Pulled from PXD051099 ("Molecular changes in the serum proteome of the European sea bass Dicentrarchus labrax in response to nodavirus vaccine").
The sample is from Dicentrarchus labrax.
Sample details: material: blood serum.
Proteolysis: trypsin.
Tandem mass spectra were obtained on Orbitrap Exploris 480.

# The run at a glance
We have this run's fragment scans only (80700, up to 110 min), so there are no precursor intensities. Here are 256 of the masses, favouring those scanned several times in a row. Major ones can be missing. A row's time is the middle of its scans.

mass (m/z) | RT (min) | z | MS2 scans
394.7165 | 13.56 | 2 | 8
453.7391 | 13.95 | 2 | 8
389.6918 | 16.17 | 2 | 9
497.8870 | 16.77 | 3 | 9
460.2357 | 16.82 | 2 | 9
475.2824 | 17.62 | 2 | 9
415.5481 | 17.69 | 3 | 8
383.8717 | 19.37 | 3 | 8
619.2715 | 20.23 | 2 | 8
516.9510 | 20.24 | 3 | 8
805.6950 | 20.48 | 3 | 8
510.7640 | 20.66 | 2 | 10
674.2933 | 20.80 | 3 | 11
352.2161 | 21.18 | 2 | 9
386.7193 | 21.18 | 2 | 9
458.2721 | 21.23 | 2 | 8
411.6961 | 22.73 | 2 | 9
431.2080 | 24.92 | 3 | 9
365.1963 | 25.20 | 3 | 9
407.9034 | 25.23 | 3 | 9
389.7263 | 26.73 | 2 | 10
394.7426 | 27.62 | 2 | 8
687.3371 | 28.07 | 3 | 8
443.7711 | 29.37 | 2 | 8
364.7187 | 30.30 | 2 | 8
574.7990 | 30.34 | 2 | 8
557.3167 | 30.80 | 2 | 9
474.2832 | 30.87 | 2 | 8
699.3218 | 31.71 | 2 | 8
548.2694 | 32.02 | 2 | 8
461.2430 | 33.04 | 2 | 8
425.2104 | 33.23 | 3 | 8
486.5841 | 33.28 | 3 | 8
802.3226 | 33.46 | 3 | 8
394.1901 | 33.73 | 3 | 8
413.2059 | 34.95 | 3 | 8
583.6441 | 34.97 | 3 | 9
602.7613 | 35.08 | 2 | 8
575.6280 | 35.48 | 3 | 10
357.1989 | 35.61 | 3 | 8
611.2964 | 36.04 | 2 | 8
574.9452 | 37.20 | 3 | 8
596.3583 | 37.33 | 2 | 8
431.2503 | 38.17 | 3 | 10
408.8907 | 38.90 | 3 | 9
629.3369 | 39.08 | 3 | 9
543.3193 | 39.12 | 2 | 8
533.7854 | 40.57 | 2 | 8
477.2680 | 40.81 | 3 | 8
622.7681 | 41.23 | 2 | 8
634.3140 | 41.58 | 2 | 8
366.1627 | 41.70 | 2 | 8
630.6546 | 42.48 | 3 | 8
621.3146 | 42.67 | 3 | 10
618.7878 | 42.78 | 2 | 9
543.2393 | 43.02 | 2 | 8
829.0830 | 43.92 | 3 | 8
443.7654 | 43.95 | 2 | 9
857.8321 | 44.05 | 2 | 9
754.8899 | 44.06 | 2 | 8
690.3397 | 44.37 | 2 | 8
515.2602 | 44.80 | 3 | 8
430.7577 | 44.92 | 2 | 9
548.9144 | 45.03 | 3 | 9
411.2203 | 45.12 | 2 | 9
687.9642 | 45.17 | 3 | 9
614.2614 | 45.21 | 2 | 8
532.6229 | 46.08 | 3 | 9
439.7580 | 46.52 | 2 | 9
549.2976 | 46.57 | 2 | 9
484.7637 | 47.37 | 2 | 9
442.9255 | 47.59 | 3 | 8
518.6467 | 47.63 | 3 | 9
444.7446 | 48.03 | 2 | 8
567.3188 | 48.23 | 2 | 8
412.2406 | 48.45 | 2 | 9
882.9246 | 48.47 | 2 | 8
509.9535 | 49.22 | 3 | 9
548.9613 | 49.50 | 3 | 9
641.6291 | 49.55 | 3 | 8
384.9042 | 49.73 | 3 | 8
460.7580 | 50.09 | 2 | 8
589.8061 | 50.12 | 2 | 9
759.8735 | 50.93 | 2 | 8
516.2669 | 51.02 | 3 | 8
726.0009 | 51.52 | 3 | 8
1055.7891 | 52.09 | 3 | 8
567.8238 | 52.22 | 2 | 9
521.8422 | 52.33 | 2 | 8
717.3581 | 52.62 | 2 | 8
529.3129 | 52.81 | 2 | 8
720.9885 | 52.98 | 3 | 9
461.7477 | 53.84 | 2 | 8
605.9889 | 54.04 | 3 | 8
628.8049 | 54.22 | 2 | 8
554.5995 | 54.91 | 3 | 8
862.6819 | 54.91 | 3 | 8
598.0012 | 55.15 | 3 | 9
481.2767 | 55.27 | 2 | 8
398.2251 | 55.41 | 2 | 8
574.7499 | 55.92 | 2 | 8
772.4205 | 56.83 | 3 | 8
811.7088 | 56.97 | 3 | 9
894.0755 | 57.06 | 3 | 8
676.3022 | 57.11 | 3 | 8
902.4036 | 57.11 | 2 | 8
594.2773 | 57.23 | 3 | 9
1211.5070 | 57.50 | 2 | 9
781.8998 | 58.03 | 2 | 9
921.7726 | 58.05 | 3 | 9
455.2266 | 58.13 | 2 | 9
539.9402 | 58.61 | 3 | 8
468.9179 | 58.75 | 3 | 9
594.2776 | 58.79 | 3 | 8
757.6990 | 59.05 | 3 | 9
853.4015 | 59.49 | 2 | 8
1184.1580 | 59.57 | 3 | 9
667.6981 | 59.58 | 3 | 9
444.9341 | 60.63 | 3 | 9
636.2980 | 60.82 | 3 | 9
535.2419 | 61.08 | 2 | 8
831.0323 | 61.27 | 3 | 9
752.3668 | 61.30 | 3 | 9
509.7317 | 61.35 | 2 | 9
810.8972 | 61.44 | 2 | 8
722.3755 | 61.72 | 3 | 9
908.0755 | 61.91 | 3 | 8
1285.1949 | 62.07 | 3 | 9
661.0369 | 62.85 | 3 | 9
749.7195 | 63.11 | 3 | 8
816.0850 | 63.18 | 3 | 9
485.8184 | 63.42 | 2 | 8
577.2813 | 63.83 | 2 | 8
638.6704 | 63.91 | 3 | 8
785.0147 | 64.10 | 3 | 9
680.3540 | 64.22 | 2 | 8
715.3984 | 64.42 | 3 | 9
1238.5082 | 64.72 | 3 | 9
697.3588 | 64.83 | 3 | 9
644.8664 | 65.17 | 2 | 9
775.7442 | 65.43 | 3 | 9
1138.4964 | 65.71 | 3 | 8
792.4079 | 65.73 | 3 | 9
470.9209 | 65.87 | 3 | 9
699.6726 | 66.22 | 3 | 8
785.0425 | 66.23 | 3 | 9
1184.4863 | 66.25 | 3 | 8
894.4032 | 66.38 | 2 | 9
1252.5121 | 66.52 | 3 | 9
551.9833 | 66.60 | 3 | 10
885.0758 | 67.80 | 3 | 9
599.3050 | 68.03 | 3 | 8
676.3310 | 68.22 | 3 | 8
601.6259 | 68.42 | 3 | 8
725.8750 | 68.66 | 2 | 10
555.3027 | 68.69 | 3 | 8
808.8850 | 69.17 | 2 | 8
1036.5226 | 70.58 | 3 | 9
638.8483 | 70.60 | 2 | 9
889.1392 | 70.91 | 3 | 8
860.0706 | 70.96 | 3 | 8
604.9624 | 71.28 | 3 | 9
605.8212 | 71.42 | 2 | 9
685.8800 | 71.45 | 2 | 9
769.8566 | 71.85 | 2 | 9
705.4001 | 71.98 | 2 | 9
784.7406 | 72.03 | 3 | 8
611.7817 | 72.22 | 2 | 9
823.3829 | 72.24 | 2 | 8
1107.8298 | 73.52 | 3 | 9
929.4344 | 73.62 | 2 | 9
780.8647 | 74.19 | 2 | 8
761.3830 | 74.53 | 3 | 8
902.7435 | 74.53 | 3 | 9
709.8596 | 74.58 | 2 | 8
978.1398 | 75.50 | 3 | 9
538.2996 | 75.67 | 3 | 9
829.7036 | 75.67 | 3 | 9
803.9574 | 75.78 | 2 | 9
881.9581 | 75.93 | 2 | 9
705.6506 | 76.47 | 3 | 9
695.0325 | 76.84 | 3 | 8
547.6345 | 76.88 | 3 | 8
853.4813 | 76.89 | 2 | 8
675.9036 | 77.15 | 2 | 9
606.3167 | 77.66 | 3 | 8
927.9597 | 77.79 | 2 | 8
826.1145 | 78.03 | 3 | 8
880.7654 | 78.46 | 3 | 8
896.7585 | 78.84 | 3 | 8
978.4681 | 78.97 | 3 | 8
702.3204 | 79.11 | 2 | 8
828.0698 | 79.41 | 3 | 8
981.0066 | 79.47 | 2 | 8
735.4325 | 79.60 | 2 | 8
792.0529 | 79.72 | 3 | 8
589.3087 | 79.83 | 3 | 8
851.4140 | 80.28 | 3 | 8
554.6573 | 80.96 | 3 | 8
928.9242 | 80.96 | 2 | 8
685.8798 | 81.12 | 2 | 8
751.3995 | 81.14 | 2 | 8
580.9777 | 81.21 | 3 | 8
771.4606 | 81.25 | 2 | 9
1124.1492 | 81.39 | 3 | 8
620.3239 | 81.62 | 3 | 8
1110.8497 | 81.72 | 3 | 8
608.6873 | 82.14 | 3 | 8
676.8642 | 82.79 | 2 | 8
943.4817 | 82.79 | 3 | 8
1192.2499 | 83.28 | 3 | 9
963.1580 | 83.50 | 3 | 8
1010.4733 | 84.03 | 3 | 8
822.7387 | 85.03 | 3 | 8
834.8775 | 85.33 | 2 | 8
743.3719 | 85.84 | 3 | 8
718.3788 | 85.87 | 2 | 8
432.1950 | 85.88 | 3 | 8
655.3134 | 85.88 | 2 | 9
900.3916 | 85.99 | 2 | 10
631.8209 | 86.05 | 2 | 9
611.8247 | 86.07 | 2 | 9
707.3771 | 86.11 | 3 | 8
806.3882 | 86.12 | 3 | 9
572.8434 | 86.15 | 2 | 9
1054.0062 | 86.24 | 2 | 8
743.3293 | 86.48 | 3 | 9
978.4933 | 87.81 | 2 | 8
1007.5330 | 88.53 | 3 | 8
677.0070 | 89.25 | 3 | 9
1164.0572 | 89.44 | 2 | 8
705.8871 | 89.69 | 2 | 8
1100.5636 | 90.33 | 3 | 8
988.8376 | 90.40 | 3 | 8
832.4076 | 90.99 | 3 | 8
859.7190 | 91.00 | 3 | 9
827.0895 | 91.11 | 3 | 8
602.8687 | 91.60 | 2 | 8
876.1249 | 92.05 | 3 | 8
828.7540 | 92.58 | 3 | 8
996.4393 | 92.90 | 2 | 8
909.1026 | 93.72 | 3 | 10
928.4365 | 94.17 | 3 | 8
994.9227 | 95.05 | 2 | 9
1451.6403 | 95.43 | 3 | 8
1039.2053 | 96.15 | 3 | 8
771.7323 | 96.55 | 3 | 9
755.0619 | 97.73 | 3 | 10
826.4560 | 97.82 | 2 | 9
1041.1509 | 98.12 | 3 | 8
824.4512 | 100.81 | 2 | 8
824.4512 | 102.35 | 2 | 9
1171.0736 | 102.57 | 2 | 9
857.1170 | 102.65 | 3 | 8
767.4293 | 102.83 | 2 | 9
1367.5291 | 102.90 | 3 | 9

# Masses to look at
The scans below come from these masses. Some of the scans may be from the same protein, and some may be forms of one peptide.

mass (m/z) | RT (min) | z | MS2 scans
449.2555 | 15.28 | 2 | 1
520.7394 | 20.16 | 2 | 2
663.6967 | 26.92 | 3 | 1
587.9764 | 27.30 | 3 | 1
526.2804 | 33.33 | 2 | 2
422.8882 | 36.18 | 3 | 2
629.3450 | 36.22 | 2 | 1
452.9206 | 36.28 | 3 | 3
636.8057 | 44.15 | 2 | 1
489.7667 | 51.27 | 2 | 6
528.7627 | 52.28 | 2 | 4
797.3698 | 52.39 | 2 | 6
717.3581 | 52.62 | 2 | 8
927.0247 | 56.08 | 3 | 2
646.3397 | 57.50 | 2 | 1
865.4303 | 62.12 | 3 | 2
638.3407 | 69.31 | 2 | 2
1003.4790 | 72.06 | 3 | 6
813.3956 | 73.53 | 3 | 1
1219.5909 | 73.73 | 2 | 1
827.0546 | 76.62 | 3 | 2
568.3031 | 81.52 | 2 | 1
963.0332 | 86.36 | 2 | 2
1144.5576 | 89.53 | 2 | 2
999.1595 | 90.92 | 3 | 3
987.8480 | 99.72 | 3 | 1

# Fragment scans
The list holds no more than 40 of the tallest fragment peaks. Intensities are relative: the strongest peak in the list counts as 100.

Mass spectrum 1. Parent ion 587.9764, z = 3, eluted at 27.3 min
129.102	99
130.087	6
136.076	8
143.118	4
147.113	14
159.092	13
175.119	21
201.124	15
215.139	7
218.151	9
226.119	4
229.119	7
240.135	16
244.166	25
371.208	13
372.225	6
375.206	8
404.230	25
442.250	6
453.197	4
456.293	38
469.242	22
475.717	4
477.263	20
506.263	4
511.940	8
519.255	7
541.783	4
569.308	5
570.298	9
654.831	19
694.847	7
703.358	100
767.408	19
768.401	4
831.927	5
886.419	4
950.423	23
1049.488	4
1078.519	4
Peak labels: 175.12 (y_1 +R); 456.29 (y_4 +PLA); 477.26 (y_8++); 541.78 (y_9++ +E); 654.83 (y_11++ +PE); 703.36 (y_12++ +P); 469.24 (y_12+++); 767.41 (y_13++ +K); 511.94 (y_13+++); 831.93 (y_14++ +E); 229.12 (b_2 +VE); 694.85 (y_12-NH3++); 201.12 (a_2); 453.20 (int PPEE)
Possible sequences: {"VEKPPEEPREDPLAR": 0.99}
From: Anion exchange protein (A0A8C4NLS8)

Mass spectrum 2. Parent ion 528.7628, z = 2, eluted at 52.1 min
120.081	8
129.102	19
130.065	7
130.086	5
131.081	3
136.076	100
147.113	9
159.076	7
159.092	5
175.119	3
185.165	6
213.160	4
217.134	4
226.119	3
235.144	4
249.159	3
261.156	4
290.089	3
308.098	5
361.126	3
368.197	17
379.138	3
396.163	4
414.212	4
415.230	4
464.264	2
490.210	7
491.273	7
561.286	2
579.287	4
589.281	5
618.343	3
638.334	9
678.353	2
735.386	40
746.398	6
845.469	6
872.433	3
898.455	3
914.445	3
Peak labels: 147.11 (y_1 +K); 638.33 (y_6); 735.39 (y_7 +P); 368.20 (y_7++); 898.46 (y_8 +Y); 159.08 (b_2 +TG); 129.10 (y_1-H2O); 130.09 (y_1-NH3); 131.08 (a_2); 490.21 (int PFGGM); 589.28 (int PFGGMV); 120.08 (imm. F); 136.08 (imm. Y)
Possible sequences: {"TGYPFGGMVK": 0.99}
From: Anion exchange protein (A0A8C4NLS8)

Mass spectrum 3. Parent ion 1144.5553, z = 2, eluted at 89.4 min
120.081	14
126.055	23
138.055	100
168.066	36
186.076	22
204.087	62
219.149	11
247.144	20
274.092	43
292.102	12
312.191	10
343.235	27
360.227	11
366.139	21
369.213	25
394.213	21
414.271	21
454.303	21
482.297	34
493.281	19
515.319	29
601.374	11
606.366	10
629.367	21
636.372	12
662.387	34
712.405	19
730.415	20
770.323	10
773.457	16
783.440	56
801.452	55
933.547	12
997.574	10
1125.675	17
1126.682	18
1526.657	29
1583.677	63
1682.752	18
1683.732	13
Peak labels: 770.32 (y_6); 1526.66 (y_13); 1583.68 (y_14 +G); 1682.75 (y_15 +V); 247.14 (b_2 +FV); 394.21 (b_3 +F); 493.28 (b_4 +V); 606.37 (b_5 +L); 219.15 (a_2); 360.23 (int FVL); 120.08 (imm. F)
Possible sequences: {"FVFVLVGPSQSEIDYSQC(cam)GR": 0.90}
From: Anion exchange protein (A0A8C4NLS8)

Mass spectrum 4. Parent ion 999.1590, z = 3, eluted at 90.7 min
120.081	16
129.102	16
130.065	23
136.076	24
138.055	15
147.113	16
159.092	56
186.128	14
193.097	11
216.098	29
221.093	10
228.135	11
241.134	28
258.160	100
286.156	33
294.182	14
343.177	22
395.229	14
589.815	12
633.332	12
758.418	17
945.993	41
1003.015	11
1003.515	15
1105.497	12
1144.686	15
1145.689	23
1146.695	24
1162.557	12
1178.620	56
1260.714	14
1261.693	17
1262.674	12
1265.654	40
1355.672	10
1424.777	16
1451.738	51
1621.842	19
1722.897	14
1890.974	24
Peak labels: 147.11 (y_1 +K); 294.18 (y_2 +F); 395.23 (y_3 +T); 758.42 (y_6 +SYL); 1178.62 (y_10); 589.82 (y_10++); 1265.65 (y_11 +S); 633.33 (y_11++); 1451.74 (y_12 +W); 1621.84 (y_14 +GI); 1722.90 (y_15 +T); 1890.97 (y_17 +PA); 945.99 (y_17++); 1003.02 (y_18++ +N); 1355.67 (y_24++); 286.16 (b_2 +WV); 343.18 (b_3 +G); 1105.50 (b_9); 129.10 (y_1-H2O); 258.16 (a_2); 193.10 (int GY-CO); 221.09 (int GY); 228.14 (int NL); 120.08 (imm. F); 136.08 (imm. Y); 159.09 (imm. W); 1003.52 (y_18++ isotope)
Possible sequences: {"WVGYEENLNPATGIWSPSHVSYLTFK": 0.99}
From: Anion exchange protein (A0A8C4NLS8)

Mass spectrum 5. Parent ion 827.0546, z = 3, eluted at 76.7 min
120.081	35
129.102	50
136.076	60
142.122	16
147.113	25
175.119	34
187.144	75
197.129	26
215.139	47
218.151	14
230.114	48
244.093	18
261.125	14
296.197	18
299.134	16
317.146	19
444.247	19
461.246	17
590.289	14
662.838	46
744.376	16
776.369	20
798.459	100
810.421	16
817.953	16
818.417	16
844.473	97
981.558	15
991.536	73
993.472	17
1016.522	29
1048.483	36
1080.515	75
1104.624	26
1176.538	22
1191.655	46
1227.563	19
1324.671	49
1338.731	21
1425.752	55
Peak labels: 175.12 (y_1 +R); 590.29 (y_5); 776.37 (y_6 +W); 1048.48 (y_9 +GNT); 1176.54 (y_10 +Q); 244.09 (b_3 +GDA); 136.08 (imm. Y)
Possible sequences: {"GDAQAYVELNELQGNTWQETGR": 0.90}
From: Anion exchange protein (A0A8C4NLS8)

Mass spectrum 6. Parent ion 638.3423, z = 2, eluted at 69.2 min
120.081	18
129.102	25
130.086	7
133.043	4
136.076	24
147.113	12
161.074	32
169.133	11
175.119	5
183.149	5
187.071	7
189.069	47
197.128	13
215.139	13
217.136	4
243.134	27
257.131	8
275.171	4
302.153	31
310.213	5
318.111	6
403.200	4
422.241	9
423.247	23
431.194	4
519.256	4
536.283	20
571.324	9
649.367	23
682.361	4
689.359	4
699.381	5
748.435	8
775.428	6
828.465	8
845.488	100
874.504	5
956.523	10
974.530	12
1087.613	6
Peak labels: 147.11 (y_1 +K); 275.17 (y_2 +Q); 422.24 (y_3 +F); 536.28 (y_4 +N); 649.37 (y_5 +I); 748.44 (y_6 +V); 845.49 (y_7 +P); 423.25 (y_7++); 974.53 (y_8 +E); 1087.61 (y_9 +L); 189.07 (b_2 +GM); 302.15 (b_3 +L); 431.19 (b_4 +E); 129.10 (y_1-H2O); 130.09 (y_1-NH3); 519.26 (y_4-NH3); 828.47 (y_7-NH3); 956.52 (y_8-H2O); 161.07 (a_2); 403.20 (a_4); 169.13 (int PV-CO); 197.13 (int PV); 215.14 (int LE-CO); 243.13 (int LE); 310.21 (int PVI); 571.32 (int PVINF); 699.38 (int PVINFQ); 120.08 (imm. F)
Possible sequences: {"GMLEPVINFQK": 0.99}
From: Anion exchange protein (A0A8C4NLS8)

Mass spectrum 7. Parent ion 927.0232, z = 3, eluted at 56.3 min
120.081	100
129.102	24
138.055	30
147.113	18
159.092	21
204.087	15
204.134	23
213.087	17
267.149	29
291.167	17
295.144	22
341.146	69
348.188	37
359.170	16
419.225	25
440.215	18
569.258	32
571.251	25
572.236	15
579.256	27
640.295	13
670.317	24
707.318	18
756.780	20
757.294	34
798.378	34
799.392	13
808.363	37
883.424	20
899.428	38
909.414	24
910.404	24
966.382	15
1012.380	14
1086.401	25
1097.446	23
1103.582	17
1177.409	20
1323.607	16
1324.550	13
Peak labels: none made
Possible sequences: unidentified

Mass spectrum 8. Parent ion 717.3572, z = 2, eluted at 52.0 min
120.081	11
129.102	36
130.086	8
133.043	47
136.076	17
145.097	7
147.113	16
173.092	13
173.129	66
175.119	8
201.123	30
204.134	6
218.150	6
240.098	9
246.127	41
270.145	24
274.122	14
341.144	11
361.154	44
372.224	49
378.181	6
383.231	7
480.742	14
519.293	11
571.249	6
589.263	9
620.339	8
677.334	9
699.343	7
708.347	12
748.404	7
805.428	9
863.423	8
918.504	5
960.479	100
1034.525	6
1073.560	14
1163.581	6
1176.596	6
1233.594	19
Peak labels: 147.11 (y_1 +K); 204.13 (y_2 +G); 372.22 (y_4 +PA); 519.29 (y_5 +F); 620.34 (y_6 +T); 748.40 (y_7 +Q); 863.42 (y_8 +D); 960.48 (y_9 +P); 480.74 (y_9++); 1073.56 (y_10 +L); 1233.59 (y_11 +C(cam)); 201.12 (b_2 +TV); 361.15 (b_3 +C(cam)); 129.10 (y_1-H2O); 130.09 (y_1-NH3); 173.13 (a_2); 708.35 (parent-H2O++); 246.13 (int C(cam)L-CO); 274.12 (int C(cam)L); 341.14 (int PDQ); 589.26 (int PDQTF); 120.08 (imm. F); 133.04 (imm. C(cam))
Possible sequences: {"TVC(cam)LPDQTFPAGK": 0.99}
From: trypsin (A0A8C4DH66)

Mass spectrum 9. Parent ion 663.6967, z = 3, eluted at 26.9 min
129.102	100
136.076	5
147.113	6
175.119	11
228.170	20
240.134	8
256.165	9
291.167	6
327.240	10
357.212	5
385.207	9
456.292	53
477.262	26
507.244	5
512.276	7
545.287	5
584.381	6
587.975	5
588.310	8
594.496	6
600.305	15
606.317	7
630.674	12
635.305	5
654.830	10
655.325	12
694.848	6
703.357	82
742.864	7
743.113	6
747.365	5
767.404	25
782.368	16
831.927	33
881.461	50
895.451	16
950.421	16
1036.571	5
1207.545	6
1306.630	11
Relative to scan 1, the neutral mass is about 227.16 Da heavier. Recurring here: that scan's y_1, y_4, y_8++, y_11++, y_12++ and y_14++.
Peak labels: 175.12 (y_1 +R); 456.29 (y_4 +PLA); 477.26 (y_8++); 654.83 (y_11++ +PEE); 703.36 (y_12++ +P); 831.93 (y_14++ +EK); 881.46 (y_15++ +V); 587.98 (y_15+++); 630.67 (y_16+++ +K); 228.17 (b_2 +VK); 327.24 (b_3 +V); 584.38 (b_5 +EK); 1036.57 (b_9); 767.40 (b_13++); 694.85 (y_12-NH3++); 357.21 (int KVE); 588.31 (y_15+++ isotope)
Possible sequences: {"VKVEKPPEEPREDPLAR": 0.90}
From: Anion exchange protein (A0A8C4NLS8)

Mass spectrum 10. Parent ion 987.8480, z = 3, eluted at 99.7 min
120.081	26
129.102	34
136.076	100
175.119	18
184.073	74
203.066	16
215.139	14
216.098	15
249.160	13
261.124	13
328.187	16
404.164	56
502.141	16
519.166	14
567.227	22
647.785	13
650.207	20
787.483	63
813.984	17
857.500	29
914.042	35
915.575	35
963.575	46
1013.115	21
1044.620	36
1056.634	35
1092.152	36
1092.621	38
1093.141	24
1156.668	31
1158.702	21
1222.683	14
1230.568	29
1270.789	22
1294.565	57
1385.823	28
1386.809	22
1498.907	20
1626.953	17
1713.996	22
Peak labels: 175.12 (y_1 +R); 787.48 (y_7); 915.58 (y_8 +K); 1044.62 (y_9 +E); 1270.79 (y_11 +LL); 1385.82 (y_12 +D); 1498.91 (y_13 +L); 1626.95 (y_15 +GA); 813.98 (y_15++); 1714.00 (y_16 +S); 857.50 (y_16++); 914.04 (y_17++ +L); 963.58 (y_18++ +V); 1013.12 (y_19++ +V); 1056.63 (y_20++ +S); 1092.15 (y_21++ +A); 1156.67 (y_22++ +E); 203.07 (b_2 +DS); 519.17 (b_5 +SDN); 650.21 (b_6 +M); 502.14 (b_5-NH3); 216.10 (int SGA); 120.08 (imm. F)
Possible sequences: {"DSSDNMEASVVLSGALDLLEKPVVAFVR": 0.99}
From: Anion exchange protein (A0A8C4NLS8)

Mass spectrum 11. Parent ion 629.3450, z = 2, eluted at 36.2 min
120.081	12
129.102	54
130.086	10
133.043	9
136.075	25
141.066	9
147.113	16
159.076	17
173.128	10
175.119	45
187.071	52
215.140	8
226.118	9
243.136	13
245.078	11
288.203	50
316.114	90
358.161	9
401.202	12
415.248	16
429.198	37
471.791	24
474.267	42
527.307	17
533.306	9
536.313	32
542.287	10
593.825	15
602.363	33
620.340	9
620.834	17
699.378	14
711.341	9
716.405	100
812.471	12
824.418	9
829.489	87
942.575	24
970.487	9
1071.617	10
Peak labels: 175.12 (y_1 +R); 288.20 (y_2 +I); 474.27 (y_4 +GE); 602.36 (y_5 +K); 716.41 (y_6 +N); 829.49 (y_7 +L); 415.25 (y_7++); 942.58 (y_8 +L); 471.79 (y_8++); 1071.62 (y_9 +E); 536.31 (y_9++); 593.83 (y_10++ +D); 187.07 (b_2 +AD); 316.11 (b_3 +E); 429.20 (b_4 +L); 542.29 (b_5 +L); 970.49 (b_9); 699.38 (y_6-NH3); 527.31 (y_9-H2O++); 824.42 (b_8-NH3); 159.08 (a_2); 401.20 (a_4); 620.34 (parent-H2O++); 620.83 (parent-NH3++); 215.14 (int EL-CO); 243.14 (int EL); 245.08 (int DE); 358.16 (int DEL)
Possible sequences: {"ADELLNKGEIR": 0.99}
From: Anion exchange protein (A0A8C4NLS8)

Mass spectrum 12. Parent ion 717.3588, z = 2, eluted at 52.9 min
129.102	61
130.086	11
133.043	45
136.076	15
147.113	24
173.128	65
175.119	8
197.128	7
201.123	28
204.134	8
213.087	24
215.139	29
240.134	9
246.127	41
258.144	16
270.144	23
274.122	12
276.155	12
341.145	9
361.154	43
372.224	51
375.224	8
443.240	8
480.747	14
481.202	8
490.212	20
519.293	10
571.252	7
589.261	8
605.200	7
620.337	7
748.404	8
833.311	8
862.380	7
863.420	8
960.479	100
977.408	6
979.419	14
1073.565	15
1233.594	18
Same precursor as scan 8. Recurring here: scan 8's y_5, y_6, y_7, y_8, y_9, y_9++, y_10 and y_11.
Peak labels: 147.11 (y_1 +K); 204.13 (y_2 +G); 372.22 (y_4 +PA); 519.29 (y_5 +F); 620.34 (y_6 +T); 748.40 (y_7 +Q); 863.42 (y_8 +D); 960.48 (y_9 +P); 480.75 (y_9++); 1073.57 (y_10 +L); 1233.59 (y_11 +C(cam)); 201.12 (b_2 +TV); 361.15 (b_3 +C(cam)); 129.10 (y_1-H2O); 130.09 (y_1-NH3); 258.14 (y_3-NH3); 173.13 (a_2); 213.09 (int PD); 246.13 (int C(cam)L-CO); 274.12 (int C(cam)L); 341.15 (int PDQ); 589.26 (int PDQTF); 133.04 (imm. C(cam))
Possible sequences: {"TVC(cam)LPDQTFPAGK": 0.99}
From: trypsin (A0A8C4DH66)

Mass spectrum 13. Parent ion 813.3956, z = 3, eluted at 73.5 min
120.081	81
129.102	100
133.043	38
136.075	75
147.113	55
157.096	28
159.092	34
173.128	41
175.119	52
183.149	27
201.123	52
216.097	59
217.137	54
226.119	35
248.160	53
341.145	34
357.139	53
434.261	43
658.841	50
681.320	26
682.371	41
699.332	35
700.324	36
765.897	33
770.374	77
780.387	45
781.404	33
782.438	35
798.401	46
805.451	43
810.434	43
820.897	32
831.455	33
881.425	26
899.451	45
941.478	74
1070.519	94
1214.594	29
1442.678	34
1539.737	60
Peak labels: 147.11 (y_1 +K); 248.16 (y_2 +T); 434.26 (y_4 +SV); 682.37 (y_6 +TF); 810.43 (y_7 +Q); 941.48 (y_8 +M); 1070.52 (y_9 +E); 1442.68 (y_13); 1539.74 (y_14 +P); 770.37 (y_14++); 820.90 (y_15++ +T); 216.10 (b_2 +SQ); 699.33 (b_7); 798.40 (b_8 +V); 899.45 (b_9 +T); 129.10 (y_1-H2O); 681.32 (b_7-H2O); 780.39 (b_8-H2O); 173.13 (int VT-CO); 201.12 (int VT); 357.14 (int PSGD); 120.08 (imm. F)
Possible sequences: {"SQTEGPVVTPSGDIEMQTFSVTK": 0.99}
From: a variant or close relative of Anion exchange protein (A0A8C4NLS8)

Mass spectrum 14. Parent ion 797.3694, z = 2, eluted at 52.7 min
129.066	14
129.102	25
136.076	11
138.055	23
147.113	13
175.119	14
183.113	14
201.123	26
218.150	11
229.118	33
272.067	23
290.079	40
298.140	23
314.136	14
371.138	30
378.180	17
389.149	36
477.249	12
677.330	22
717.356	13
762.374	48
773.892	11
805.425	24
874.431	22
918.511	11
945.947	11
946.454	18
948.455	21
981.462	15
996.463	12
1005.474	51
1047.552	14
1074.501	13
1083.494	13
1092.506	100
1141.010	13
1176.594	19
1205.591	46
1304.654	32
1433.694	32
Peak labels: 175.12 (y_1 +R); 762.37 (y_7); 948.46 (y_8 +W); 1005.47 (y_9 +G); 1092.51 (y_10 +S); 1205.59 (y_11 +I); 1304.65 (y_12 +V); 290.08 (b_2 +EC(cam)); 389.15 (b_3 +V); 1074.50 (y_10-H2O); 272.07 (b_2-H2O); 371.14 (b_3-H2O); 129.07 (int GA); 183.11 (int IS-H2O); 201.12 (int IS)
Possible sequences: {"EC(cam)VISGWGATETQR": 0.99}
From: trypsin (A0A8C4DH66)

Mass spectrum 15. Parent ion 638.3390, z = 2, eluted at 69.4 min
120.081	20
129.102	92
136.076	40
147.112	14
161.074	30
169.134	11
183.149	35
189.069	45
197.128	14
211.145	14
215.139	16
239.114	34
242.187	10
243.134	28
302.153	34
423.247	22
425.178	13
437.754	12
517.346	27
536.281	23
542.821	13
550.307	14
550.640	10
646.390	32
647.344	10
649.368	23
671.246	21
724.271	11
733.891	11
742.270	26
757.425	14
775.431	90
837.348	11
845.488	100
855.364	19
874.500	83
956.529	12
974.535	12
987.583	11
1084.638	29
Same precursor as scan 6 and at about the same time. Recurring here: scan 6's b_2, b_3, y_1, y_4, y_5, y_7, y_7++ and y_8.
Peak labels: 147.11 (y_1 +K); 536.28 (y_4 +NFQ); 649.37 (y_5 +I); 845.49 (y_7 +PV); 423.25 (y_7++); 974.54 (y_8 +E); 189.07 (b_2 +GM); 302.15 (b_3 +L); 129.10 (y_1-H2O); 956.53 (y_8-H2O); 161.07 (a_2); 120.08 (imm. F)
Possible sequences: {"GMLEPVINFQK": 0.99}
From: Anion exchange protein (A0A8C4NLS8)

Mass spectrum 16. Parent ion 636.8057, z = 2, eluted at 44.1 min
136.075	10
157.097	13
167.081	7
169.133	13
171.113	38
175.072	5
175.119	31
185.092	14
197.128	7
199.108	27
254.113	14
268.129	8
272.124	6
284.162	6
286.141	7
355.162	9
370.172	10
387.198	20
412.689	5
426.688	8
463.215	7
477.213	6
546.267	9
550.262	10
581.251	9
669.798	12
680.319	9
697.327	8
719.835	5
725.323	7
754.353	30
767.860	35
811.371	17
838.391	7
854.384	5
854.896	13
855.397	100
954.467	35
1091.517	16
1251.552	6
Peak labels: none made
Possible sequences: not identified
Several fragments fit a peptide of similar m/z: TPSSPVSC(cam)HVTGFYPDR, 3+, precursor 636.30. Ions: 175.12 (y_1); 199.11 (b_2); 286.14 (b_3); 387.20 (y_3); 550.26 (y_4); 697.33 (y_5); 754.35 (y_6); 855.40 (y_7); 954.47 (y_8); 1251.55 (y_10)

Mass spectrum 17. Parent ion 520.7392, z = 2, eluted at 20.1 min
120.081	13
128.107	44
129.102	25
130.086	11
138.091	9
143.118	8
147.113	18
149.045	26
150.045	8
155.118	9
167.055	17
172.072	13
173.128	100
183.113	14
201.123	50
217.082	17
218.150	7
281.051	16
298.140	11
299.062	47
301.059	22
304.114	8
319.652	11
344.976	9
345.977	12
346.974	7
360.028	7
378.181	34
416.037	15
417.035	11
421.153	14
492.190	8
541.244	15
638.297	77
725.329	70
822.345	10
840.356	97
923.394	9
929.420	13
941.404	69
Peak labels: 147.11 (y_1 +K); 218.15 (y_2 +A); 378.18 (y_3 +C(cam)); 541.24 (y_4 +Y); 638.30 (y_5 +P); 319.65 (y_5++); 725.33 (y_6 +S); 840.36 (y_7 +D); 941.40 (y_8 +T); 201.12 (b_2 +VT); 129.10 (y_1-H2O); 130.09 (y_1-NH3); 822.35 (y_7-H2O); 923.39 (y_8-H2O); 183.11 (b_2-H2O); 298.14 (b_3-H2O); 173.13 (a_2); 217.08 (int TD); 304.11 (int TDS); 421.15 (int PYC(cam)); 492.19 (int PYC(cam)A)
Possible sequences: {"VTDSPYC(cam)AK": 0.99}
From: trypsin (A0A8C4DH66)

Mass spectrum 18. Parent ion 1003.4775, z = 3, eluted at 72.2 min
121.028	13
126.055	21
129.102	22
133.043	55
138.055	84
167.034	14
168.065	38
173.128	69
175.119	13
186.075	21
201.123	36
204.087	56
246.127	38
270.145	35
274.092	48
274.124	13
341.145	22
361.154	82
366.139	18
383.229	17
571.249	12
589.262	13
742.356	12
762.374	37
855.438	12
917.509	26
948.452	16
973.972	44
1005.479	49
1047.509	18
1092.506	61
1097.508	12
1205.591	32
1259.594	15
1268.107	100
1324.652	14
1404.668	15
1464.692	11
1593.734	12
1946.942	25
Compared with scan 14, this peptide measures about 1414.69 Da heavier. Shared peaks include that scan's y_1, y_7, y_8, y_9, y_10 and y_11.
Peak labels: 175.12 (y_1 +R); 762.37 (y_7); 948.45 (y_8 +W); 1005.48 (y_9 +G); 1092.51 (y_10 +S); 1205.59 (y_11 +I); 1464.69 (y_13 +C(cam)V); 1593.73 (y_14 +E); 1946.94 (y_18); 973.97 (y_18++); 1047.51 (y_19++ +F); 1268.11 (y_23++); 1324.65 (y_24++ +L); 1404.67 (y_25++ +C(cam)); 201.12 (b_2 +TV); 361.15 (b_3 +C(cam)); 1259.59 (y_23-NH3++); 173.13 (a_2); 246.13 (int C(cam)L-CO); 274.12 (int C(cam)L); 341.15 (int PDQ); 589.26 (int PDQTF); 133.04 (imm. C(cam))
Possible sequences: {"TVC(cam)LPDQTFPAGKEC(cam)VISGWGATETQR": 0.98}
From: trypsin (A0A8C4DH66)

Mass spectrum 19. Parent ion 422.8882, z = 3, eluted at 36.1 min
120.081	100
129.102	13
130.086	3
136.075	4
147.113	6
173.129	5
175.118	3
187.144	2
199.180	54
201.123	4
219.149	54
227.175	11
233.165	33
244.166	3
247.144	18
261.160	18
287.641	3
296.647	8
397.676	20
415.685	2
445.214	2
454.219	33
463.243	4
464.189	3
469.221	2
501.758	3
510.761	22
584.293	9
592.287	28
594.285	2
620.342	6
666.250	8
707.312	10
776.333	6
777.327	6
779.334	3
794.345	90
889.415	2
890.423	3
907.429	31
Peak labels: 147.11 (y_1 +K); 463.24 (y_3 +RC(cam)); 592.29 (y_4 +E); 296.65 (y_4++); 707.31 (y_5 +D); 794.35 (y_6 +S); 397.68 (y_6++); 907.43 (y_7 +I); 454.22 (y_7++); 510.76 (y_8++ +L); 584.29 (y_9++ +F); 247.14 (b_2 +VF); 129.10 (y_1-H2O); 130.09 (y_1-NH3); 287.64 (y_4-H2O++); 776.33 (y_6-H2O); 889.42 (y_7-H2O); 445.21 (y_7-H2O++); 501.76 (y_8-H2O++); 219.15 (a_2); 173.13 (int IS-CO); 199.18 (int LI-CO); 201.12 (int IS); 227.18 (int LI); 233.17 (int FL-CO); 261.16 (int FL); 120.08 (imm. F)
Possible sequences: {"VFLISDERC(cam)K": 0.99}
From: trypsin (A0A8C4DH66)

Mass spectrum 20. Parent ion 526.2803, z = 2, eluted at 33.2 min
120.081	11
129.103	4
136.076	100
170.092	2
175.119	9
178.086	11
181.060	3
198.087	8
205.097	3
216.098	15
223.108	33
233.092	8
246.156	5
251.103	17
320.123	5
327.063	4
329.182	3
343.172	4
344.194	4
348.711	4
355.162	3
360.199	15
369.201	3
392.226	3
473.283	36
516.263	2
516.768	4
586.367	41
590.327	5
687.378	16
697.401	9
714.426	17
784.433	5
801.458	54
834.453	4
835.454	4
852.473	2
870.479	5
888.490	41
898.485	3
Peak labels: 175.12 (y_1 +R); 246.16 (y_2 +A); 360.20 (y_3 +N); 473.28 (y_4 +L); 586.37 (y_5 +L); 714.43 (y_6 +Q); 801.46 (y_7 +S); 888.49 (y_8 +S); 251.10 (b_2 +YS); 343.17 (y_3-NH3); 697.40 (y_6-NH3); 784.43 (y_7-NH3); 392.23 (y_7-H2O++); 870.48 (y_8-H2O); 233.09 (b_2-H2O); 320.12 (b_3-H2O); 223.11 (a_2); 198.09 (int SQ-H2O); 216.10 (int SQ); 329.18 (int SQL); 136.08 (imm. Y)
Possible sequences: {"YSSQLLNAR": 0.99}
From: trypsin (A0A8C4DH66)

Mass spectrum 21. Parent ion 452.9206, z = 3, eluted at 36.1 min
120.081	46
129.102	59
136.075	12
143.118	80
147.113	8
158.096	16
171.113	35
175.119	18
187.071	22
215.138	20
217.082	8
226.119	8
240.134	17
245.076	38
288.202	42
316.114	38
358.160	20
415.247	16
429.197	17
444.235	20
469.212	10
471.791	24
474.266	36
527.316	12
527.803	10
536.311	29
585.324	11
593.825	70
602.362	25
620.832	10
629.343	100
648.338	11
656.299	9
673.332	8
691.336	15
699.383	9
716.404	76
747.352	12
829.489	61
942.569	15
Relative to scan 11, this peptide measures about 99.06 Da heavier. Shared peaks include scan 11's y_5, y_6, y_7, y_7++, y_8, y_8++, y_9++ and y_10++.
Peak labels: 175.12 (y_1 +R); 288.20 (y_2 +I); 474.27 (y_4 +GE); 602.36 (y_5 +K); 716.40 (y_6 +N); 829.49 (y_7 +L); 415.25 (y_7++); 942.57 (y_8 +L); 471.79 (y_8++); 536.31 (y_9++ +E); 593.83 (y_10++ +D); 629.34 (y_11++ +A); 171.11 (b_2 +VA); 699.38 (y_6-NH3); 527.80 (y_9-NH3++); 620.83 (y_11-NH3++); 143.12 (a_2); 187.07 (int AD); 217.08 (int DE-CO); 245.08 (int DE); 316.11 (int ADE); 358.16 (int DEL); 429.20 (int ADEL)
Possible sequences: {"VADELLNKGEIR": 0.99}
From: Anion exchange protein (A0A8C4NLS8)

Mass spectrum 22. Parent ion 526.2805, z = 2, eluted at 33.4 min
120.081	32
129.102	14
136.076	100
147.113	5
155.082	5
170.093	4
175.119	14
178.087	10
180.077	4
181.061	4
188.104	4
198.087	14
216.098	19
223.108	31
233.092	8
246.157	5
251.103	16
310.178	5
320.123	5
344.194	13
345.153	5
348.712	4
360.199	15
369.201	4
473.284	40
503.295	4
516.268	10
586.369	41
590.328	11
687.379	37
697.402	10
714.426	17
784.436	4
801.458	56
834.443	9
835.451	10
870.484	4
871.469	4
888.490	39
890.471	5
The same precursor as scan 20 and at about the same time. Shared peaks include that scan's y_1, y_2, y_3, y_4, y_5, y_6, y_7 and y_8.
Peak labels: 175.12 (y_1 +R); 246.16 (y_2 +A); 360.20 (y_3 +N); 473.28 (y_4 +L); 586.37 (y_5 +L); 714.43 (y_6 +Q); 801.46 (y_7 +S); 888.49 (y_8 +S); 251.10 (b_2 +YS); 697.40 (y_6-NH3); 784.44 (y_7-NH3); 870.48 (y_8-H2O); 871.47 (y_8-NH3); 233.09 (b_2-H2O); 320.12 (b_3-H2O); 223.11 (a_2); 136.08 (imm. Y)
Possible sequences: {"YSSQLLNAR": 0.99}
From: trypsin (A0A8C4DH66)
Likely co-fragmented peptide: QSFPSSLQR, 2+, precursor 525.27. Ions: 216.10 (b_2); 503.30 (y_4); 590.33 (y_5); 687.38 (y_6); 834.44 (y_7)

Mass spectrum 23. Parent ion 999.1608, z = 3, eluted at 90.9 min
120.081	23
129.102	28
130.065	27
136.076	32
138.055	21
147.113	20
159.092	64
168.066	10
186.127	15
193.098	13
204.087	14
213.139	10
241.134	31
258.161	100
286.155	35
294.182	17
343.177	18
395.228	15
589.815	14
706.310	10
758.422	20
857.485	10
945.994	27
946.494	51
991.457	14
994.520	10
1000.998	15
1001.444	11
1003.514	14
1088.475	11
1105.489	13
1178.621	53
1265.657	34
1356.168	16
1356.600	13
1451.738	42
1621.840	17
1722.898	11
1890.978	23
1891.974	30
The same precursor as scan 4 and at about the same time. Recurring here: that scan's y_10, y_10++, y_11, y_12, y_14, y_15, y_17 and y_17++.
Peak labels: 147.11 (y_1 +K); 294.18 (y_2 +F); 395.23 (y_3 +T); 857.49 (y_7); 1178.62 (y_10 +PSH); 589.82 (y_10++); 1265.66 (y_11 +S); 1451.74 (y_12 +W); 1621.84 (y_14 +GI); 1722.90 (y_15 +T); 1890.98 (y_17 +PA); 945.99 (y_17++); 286.16 (b_2 +WV); 343.18 (b_3 +G); 991.46 (b_8); 1105.49 (b_9 +N); 129.10 (y_1-H2O); 1088.48 (b_9-NH3); 258.16 (a_2); 120.08 (imm. F); 136.08 (imm. Y); 159.09 (imm. W); 946.49 (y_17++ isotope); 1891.97 (y_17 isotope)
Possible sequences: {"WVGYEENLNPATGIWSPSHVSYLTFK": 0.99}
From: Anion exchange protein (A0A8C4NLS8)

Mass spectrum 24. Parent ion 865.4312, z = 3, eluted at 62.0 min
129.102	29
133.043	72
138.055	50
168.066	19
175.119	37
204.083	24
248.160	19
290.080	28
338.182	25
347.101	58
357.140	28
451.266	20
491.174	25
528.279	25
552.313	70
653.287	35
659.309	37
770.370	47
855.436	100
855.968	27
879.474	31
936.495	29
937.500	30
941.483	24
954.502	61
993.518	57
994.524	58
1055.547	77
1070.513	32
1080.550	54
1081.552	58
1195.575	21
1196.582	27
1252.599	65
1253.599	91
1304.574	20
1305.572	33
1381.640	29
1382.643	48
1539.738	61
Relative to scan 13, the neutral mass is about 156.11 Da heavier. Shared peaks include scan 13's y_2, y_8, y_9, y_14 and y_14++. Moved by the same mass: scan 13's b_7 to 855.44 (b_8 here), b_8 to 954.50 (b_9 here), b_9 to 1055.55 (b_10 here).
Peak labels: 248.16 (y_2 +TK); 941.48 (y_8); 1070.51 (y_9 +E); 1539.74 (y_14); 770.37 (y_14++); 659.31 (b_6); 855.44 (b_8 +PV); 954.50 (b_9 +V); 1055.55 (b_10 +T); 528.28 (b_10++); 129.10 (y_1-H2O); 936.50 (b_9-H2O); 357.14 (int PSGD); 937.50 (b_9-H2O isotope)
Possible sequences: {"RSQTEGPVVTPSGDIEMQTFSVTK": 0.90}
From: a variant or close relative of Anion exchange protein (A0A8C4NLS8)
Likely co-fragmented peptide: DAC(cam)EGDSGGPMVTLYR, 2+, precursor 864.37. Ions: 175.12 (y_1); 338.18 (y_2); 347.10 (b_3); 451.27 (y_3); 552.31 (y_4); 879.47 (y_7); 993.52 (y_9); 1080.55 (y_10); 1195.58 (y_11); 1252.60 (y_12); 1381.64 (y_13)

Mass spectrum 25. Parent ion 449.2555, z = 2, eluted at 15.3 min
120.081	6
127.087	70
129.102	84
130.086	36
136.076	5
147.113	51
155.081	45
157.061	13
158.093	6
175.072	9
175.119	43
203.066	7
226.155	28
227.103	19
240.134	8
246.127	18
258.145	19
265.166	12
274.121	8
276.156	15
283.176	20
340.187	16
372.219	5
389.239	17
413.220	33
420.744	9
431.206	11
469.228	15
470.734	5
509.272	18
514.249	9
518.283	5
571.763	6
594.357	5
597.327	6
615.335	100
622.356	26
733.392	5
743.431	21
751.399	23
Peak labels: 147.11 (y_1 +K); 276.16 (y_2 +E); 389.24 (y_3 +I); 518.28 (y_4 +E); 615.34 (y_5 +P); 743.43 (y_6 +K); 372.22 (y_6++); 420.74 (y_7++ +P); 155.08 (b_2 +GP); 283.18 (b_3 +K); 509.27 (b_5 +PE); 622.36 (b_6 +I); 751.40 (b_7 +E); 129.10 (y_1-H2O); 130.09 (y_1-NH3); 258.15 (y_2-H2O); 597.33 (y_5-H2O); 265.17 (b_3-H2O); 733.39 (b_7-H2O); 127.09 (a_2); 594.36 (a_6); 226.16 (int PK); 227.10 (int PE); 340.19 (int PEI); 469.23 (int PEIE)
Possible sequences: {"GPKPEIEK": 0.99}
From: Anion exchange protein (A0A8C4NLS8)

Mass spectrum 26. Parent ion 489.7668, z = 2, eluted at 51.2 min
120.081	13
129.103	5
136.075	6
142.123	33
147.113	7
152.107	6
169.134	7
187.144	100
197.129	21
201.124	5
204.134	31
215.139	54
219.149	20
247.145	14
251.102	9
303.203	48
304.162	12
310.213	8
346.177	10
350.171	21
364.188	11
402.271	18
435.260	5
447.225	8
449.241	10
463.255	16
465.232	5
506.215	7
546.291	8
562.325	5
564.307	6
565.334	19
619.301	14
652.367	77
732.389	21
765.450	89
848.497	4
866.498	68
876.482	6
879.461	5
Compared with scan 19, this peptide measures about 288.12 Da lighter. Shared peaks include that scan's b_2. Shifted by that mass: scan 19's y_4 to 304.16 (y_2 here), y_6 to 506.22 (y_4 here), y_7 to 619.30 (y_5 here).
Peak labels: 304.16 (y_2 +ER); 506.22 (y_4 +SD); 619.30 (y_5 +I); 732.39 (y_6 +L); 879.46 (y_7 +F); 247.15 (b_2 +VF); 219.15 (a_2); 120.08 (imm. F)
Possible sequences: {"VFLISDER": 0.90}
From: trypsin (A0A8C4DH66)
Likely co-fragmented peptide: ITISYVVGK, 2+, precursor 490.29. Ions: 147.11 (y_1); 204.13 (y_2); 215.14 (b_2); 303.20 (y_3); 402.27 (y_4); 565.33 (y_5); 652.37 (y_6); 765.45 (y_7); 866.50 (y_8)

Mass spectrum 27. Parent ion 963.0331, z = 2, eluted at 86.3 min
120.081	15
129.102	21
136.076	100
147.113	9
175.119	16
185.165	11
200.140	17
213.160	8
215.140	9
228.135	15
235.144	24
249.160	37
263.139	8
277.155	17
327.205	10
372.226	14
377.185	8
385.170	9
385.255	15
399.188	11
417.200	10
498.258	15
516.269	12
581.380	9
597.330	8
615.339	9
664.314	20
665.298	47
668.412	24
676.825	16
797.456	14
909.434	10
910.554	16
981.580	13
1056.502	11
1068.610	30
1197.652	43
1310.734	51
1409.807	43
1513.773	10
Peak labels: 175.12 (y_1 +R); 385.26 (y_3 +PI); 581.38 (y_5 +PV); 668.41 (y_6 +S); 797.46 (y_7 +E); 981.58 (y_9 +AL); 1068.61 (y_10 +S); 1197.65 (y_11 +E); 1310.73 (y_12 +I); 1409.81 (y_13 +V); 215.14 (b_2 +LT); 417.20 (b_4 +DS); 516.27 (b_5 +V); 615.34 (b_6 +V); 399.19 (b_4-H2O); 498.26 (b_5-H2O); 597.33 (b_6-H2O); 185.17 (int VI-CO); 213.16 (int VI)
Possible sequences: {"LTDSVVIESALESPVPIR": 0.99}
From: Anion exchange protein (A0A8C4NLS8)

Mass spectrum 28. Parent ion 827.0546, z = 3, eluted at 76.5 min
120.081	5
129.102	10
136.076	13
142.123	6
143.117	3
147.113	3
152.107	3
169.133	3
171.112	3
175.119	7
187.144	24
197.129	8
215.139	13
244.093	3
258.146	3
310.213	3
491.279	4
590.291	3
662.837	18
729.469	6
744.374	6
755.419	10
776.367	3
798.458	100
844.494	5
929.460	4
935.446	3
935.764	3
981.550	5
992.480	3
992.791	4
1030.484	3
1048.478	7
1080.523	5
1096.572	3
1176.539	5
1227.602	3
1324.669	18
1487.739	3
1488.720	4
The same precursor as scan 5 and at about the same time. Recurring here: scan 5's b_3, y_1, y_5, y_6, y_9 and y_10.
Peak labels: 175.12 (y_1 +R); 590.29 (y_5); 776.37 (y_6 +W); 1048.48 (y_9 +GNT); 1176.54 (y_10 +Q); 244.09 (b_3 +GDA); 136.08 (imm. Y)
Possible sequences: {"GDAQAYVELNELQGNTWQETGR": 0.90}
From: Anion exchange protein (A0A8C4NLS8)

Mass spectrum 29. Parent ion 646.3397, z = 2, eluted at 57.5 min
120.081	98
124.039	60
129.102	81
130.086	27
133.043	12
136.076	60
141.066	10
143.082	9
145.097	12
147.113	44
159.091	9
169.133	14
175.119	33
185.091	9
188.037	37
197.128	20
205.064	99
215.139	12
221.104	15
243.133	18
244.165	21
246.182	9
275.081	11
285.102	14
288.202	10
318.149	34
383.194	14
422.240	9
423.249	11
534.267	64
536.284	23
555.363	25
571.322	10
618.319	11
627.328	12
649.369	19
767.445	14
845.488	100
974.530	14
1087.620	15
Against scan 6, the neutral mass is about 15.99 Da heavier. The peaks in common include that scan's y_1, y_3, y_4, y_5, y_7, y_7++, y_8 and y_9. Shifted by that mass: scan 6's b_2 to 205.06, b_3 to 318.15.
Peak labels: 147.11 (y_1 +K); 422.24 (y_3 +FQ); 536.28 (y_4 +N); 649.37 (y_5 +I); 845.49 (y_7 +PV); 423.25 (y_7++); 974.53 (y_8 +E); 1087.62 (y_9 +L); 205.06 (b_2 +GM(ox)); 318.15 (b_3 +L); 129.10 (y_1-H2O); 130.09 (y_1-NH3); 141.07 (b_2-CH4SO); 383.19 (b_4-CH4SO); 169.13 (int PV-CO); 197.13 (int PV); 215.14 (int LE-CO); 243.13 (int LE); 571.32 (int PVINF); 120.08 (imm. F)
Possible sequences: {"GM(ox)LEPVINFQK": 0.99}
From: Anion exchange protein (A0A8C4NLS8)

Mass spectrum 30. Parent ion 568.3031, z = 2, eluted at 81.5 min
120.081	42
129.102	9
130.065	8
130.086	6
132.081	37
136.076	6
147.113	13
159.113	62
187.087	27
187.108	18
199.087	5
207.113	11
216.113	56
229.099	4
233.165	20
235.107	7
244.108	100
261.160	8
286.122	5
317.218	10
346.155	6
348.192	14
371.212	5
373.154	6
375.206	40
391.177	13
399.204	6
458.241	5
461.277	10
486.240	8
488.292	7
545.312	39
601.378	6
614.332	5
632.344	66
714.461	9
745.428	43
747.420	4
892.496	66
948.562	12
Peak labels: 147.11 (y_1 +K); 317.22 (y_3 +GI); 545.31 (y_5 +PM); 632.34 (y_6 +S); 745.43 (y_7 +I); 892.50 (y_8 +F); 244.11 (b_2 +GW); 391.18 (b_3 +F); 129.10 (y_1-H2O); 130.09 (y_1-NH3); 614.33 (y_6-H2O); 216.11 (a_2); 229.10 (int PM); 233.17 (int FI-CO); 261.16 (int FI); 286.12 (int PMG); 348.19 (int FIS); 373.15 (int SPMG); 399.20 (int PMGI); 120.08 (imm. F)
Possible sequences: {"GWFISPMGIK": 0.99}
From: Anion exchange protein (A0A8C4NLS8)
Likely co-fragmented peptide: SVSFIIIPMK, 2+, precursor 567.83. Ions: 187.11 (b_2); 375.21 (y_3); 488.29 (y_4); 601.38 (y_5); 714.46 (y_6); 948.56 (y_8)

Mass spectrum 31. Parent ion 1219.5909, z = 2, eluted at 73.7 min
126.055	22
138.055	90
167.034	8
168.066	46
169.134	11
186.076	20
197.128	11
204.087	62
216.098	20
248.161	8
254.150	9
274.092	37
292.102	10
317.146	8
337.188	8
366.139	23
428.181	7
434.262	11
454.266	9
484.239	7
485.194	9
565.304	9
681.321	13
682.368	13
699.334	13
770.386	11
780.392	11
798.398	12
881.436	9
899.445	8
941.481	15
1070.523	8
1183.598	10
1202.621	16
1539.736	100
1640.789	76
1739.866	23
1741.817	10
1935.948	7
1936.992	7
The same neutral mass as scan 13, in a different charge state and at about the same time. Recurring here: scan 13's b_9, y_2, y_4, y_6, y_8, y_9, y_14 and y_14++.
Peak labels: 248.16 (y_2 +TK); 434.26 (y_4 +SV); 682.37 (y_6 +TF); 941.48 (y_8 +MQ); 1070.52 (y_9 +E); 1183.60 (y_10 +I); 1539.74 (y_14); 770.39 (y_14++); 1640.79 (y_15 +T); 1739.87 (y_16 +V); 1935.95 (y_18 +PV); 216.10 (b_2 +SQ); 317.15 (b_3 +T); 699.33 (b_7); 798.40 (b_8 +V); 899.45 (b_9 +T); 428.18 (b_4-H2O); 485.19 (b_5-H2O); 681.32 (b_7-H2O); 780.39 (b_8-H2O); 881.44 (b_9-H2O); 169.13 (int PV-CO); 197.13 (int PV); 254.15 (int GPV)
Possible sequences: {"SQTEGPVVTPSGDIEMQTFSVTK": 0.99}
From: a variant or close relative of Anion exchange protein (A0A8C4NLS8)

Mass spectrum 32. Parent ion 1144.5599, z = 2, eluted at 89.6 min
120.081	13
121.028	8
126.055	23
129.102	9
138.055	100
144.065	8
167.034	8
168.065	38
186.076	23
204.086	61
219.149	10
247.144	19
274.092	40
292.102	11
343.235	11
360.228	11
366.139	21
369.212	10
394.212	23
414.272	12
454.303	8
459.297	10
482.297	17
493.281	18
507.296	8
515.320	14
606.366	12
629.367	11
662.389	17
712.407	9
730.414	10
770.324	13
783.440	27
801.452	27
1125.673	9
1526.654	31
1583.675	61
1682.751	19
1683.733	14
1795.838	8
The same precursor as scan 3 and at about the same time. Recurring here: scan 3's b_2, b_3, b_4, b_5, y_6, y_13, y_14 and y_15.
Peak labels: 770.32 (y_6); 1526.65 (y_13); 1583.68 (y_14 +G); 1682.75 (y_15 +V); 1795.84 (y_16 +L); 247.14 (b_2 +FV); 394.21 (b_3 +F); 493.28 (b_4 +V); 606.37 (b_5 +L); 219.15 (a_2); 360.23 (int FVL); 459.30 (int VFVL); 120.08 (imm. F)
Possible sequences: {"FVFVLVGPSQSEIDYSQC(cam)GR": 0.90}
From: Anion exchange protein (A0A8C4NLS8)

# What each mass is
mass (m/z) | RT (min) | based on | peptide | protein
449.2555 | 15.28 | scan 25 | GPKPEIEK | Anion exchange protein (A0A8C4NLS8)
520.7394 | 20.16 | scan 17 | VTDSPYC(cam)AK | trypsin (A0A8C4DH66)
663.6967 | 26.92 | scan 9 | VKVEKPPEEPREDPLAR | Anion exchange protein (A0A8C4NLS8)
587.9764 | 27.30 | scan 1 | VEKPPEEPREDPLAR | Anion exchange protein (A0A8C4NLS8)
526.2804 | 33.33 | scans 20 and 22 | YSSQLLNAR | trypsin (A0A8C4DH66)
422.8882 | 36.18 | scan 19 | VFLISDERC(cam)K | trypsin (A0A8C4DH66)
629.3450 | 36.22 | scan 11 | ADELLNKGEIR | Anion exchange protein (A0A8C4NLS8)
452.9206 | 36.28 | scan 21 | VADELLNKGEIR | Anion exchange protein (A0A8C4NLS8)
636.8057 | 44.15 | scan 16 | unlabelled | -
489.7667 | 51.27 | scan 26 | VFLISDER | trypsin (A0A8C4DH66)
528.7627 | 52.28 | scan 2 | TGYPFGGMVK | Anion exchange protein (A0A8C4NLS8)
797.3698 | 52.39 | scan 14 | EC(cam)VISGWGATETQR | trypsin (A0A8C4DH66)
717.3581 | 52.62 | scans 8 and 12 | TVC(cam)LPDQTFPAGK | trypsin (A0A8C4DH66)
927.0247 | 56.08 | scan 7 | unlabelled | -
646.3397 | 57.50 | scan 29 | GM(ox)LEPVINFQK | Anion exchange protein (A0A8C4NLS8)
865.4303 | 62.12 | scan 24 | RSQTEGPVVTPSGDIEMQTFSVTK | a variant or close relative of Anion exchange protein (A0A8C4NLS8)
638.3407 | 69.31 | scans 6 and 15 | GMLEPVINFQK | Anion exchange protein (A0A8C4NLS8)
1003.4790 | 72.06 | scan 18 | TVC(cam)LPDQTFPAGKEC(cam)VISGWGATETQR | trypsin (A0A8C4DH66)
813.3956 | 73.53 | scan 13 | SQTEGPVVTPSGDIEMQTFSVTK | a variant or close relative of Anion exchange protein (A0A8C4NLS8)
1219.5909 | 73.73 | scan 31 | SQTEGPVVTPSGDIEMQTFSVTK | a variant or close relative of Anion exchange protein (A0A8C4NLS8)
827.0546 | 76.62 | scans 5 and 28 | GDAQAYVELNELQGNTWQETGR | Anion exchange protein (A0A8C4NLS8)
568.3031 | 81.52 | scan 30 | GWFISPMGIK | Anion exchange protein (A0A8C4NLS8)
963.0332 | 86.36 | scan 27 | LTDSVVIESALESPVPIR | Anion exchange protein (A0A8C4NLS8)
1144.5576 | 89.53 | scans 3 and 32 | FVFVLVGPSQSEIDYSQC(cam)GR | Anion exchange protein (A0A8C4NLS8)
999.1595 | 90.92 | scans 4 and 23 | WVGYEENLNPATGIWSPSHVSYLTFK | Anion exchange protein (A0A8C4NLS8)
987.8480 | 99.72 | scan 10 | DSSDNMEASVVLSGALDLLEKPVVAFVR | Anion exchange protein (A0A8C4NLS8)

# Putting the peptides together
- Scans 1, 2, 3, 4, 5, 6, 9, 10, 11, 13, 15, 21, 23, 24, 25, 27, 28, 29, 30, 31 and 32: 15 peptides of Anion exchange protein (A0A8C4NLS8) or of its close relatives.
- Scans 8, 12, 14, 17, 18, 19, 20, 22 and 26: 7 peptides of trypsin (A0A8C4DH66). These scans cover residues 404-412 and 419-464 of its 542 residues.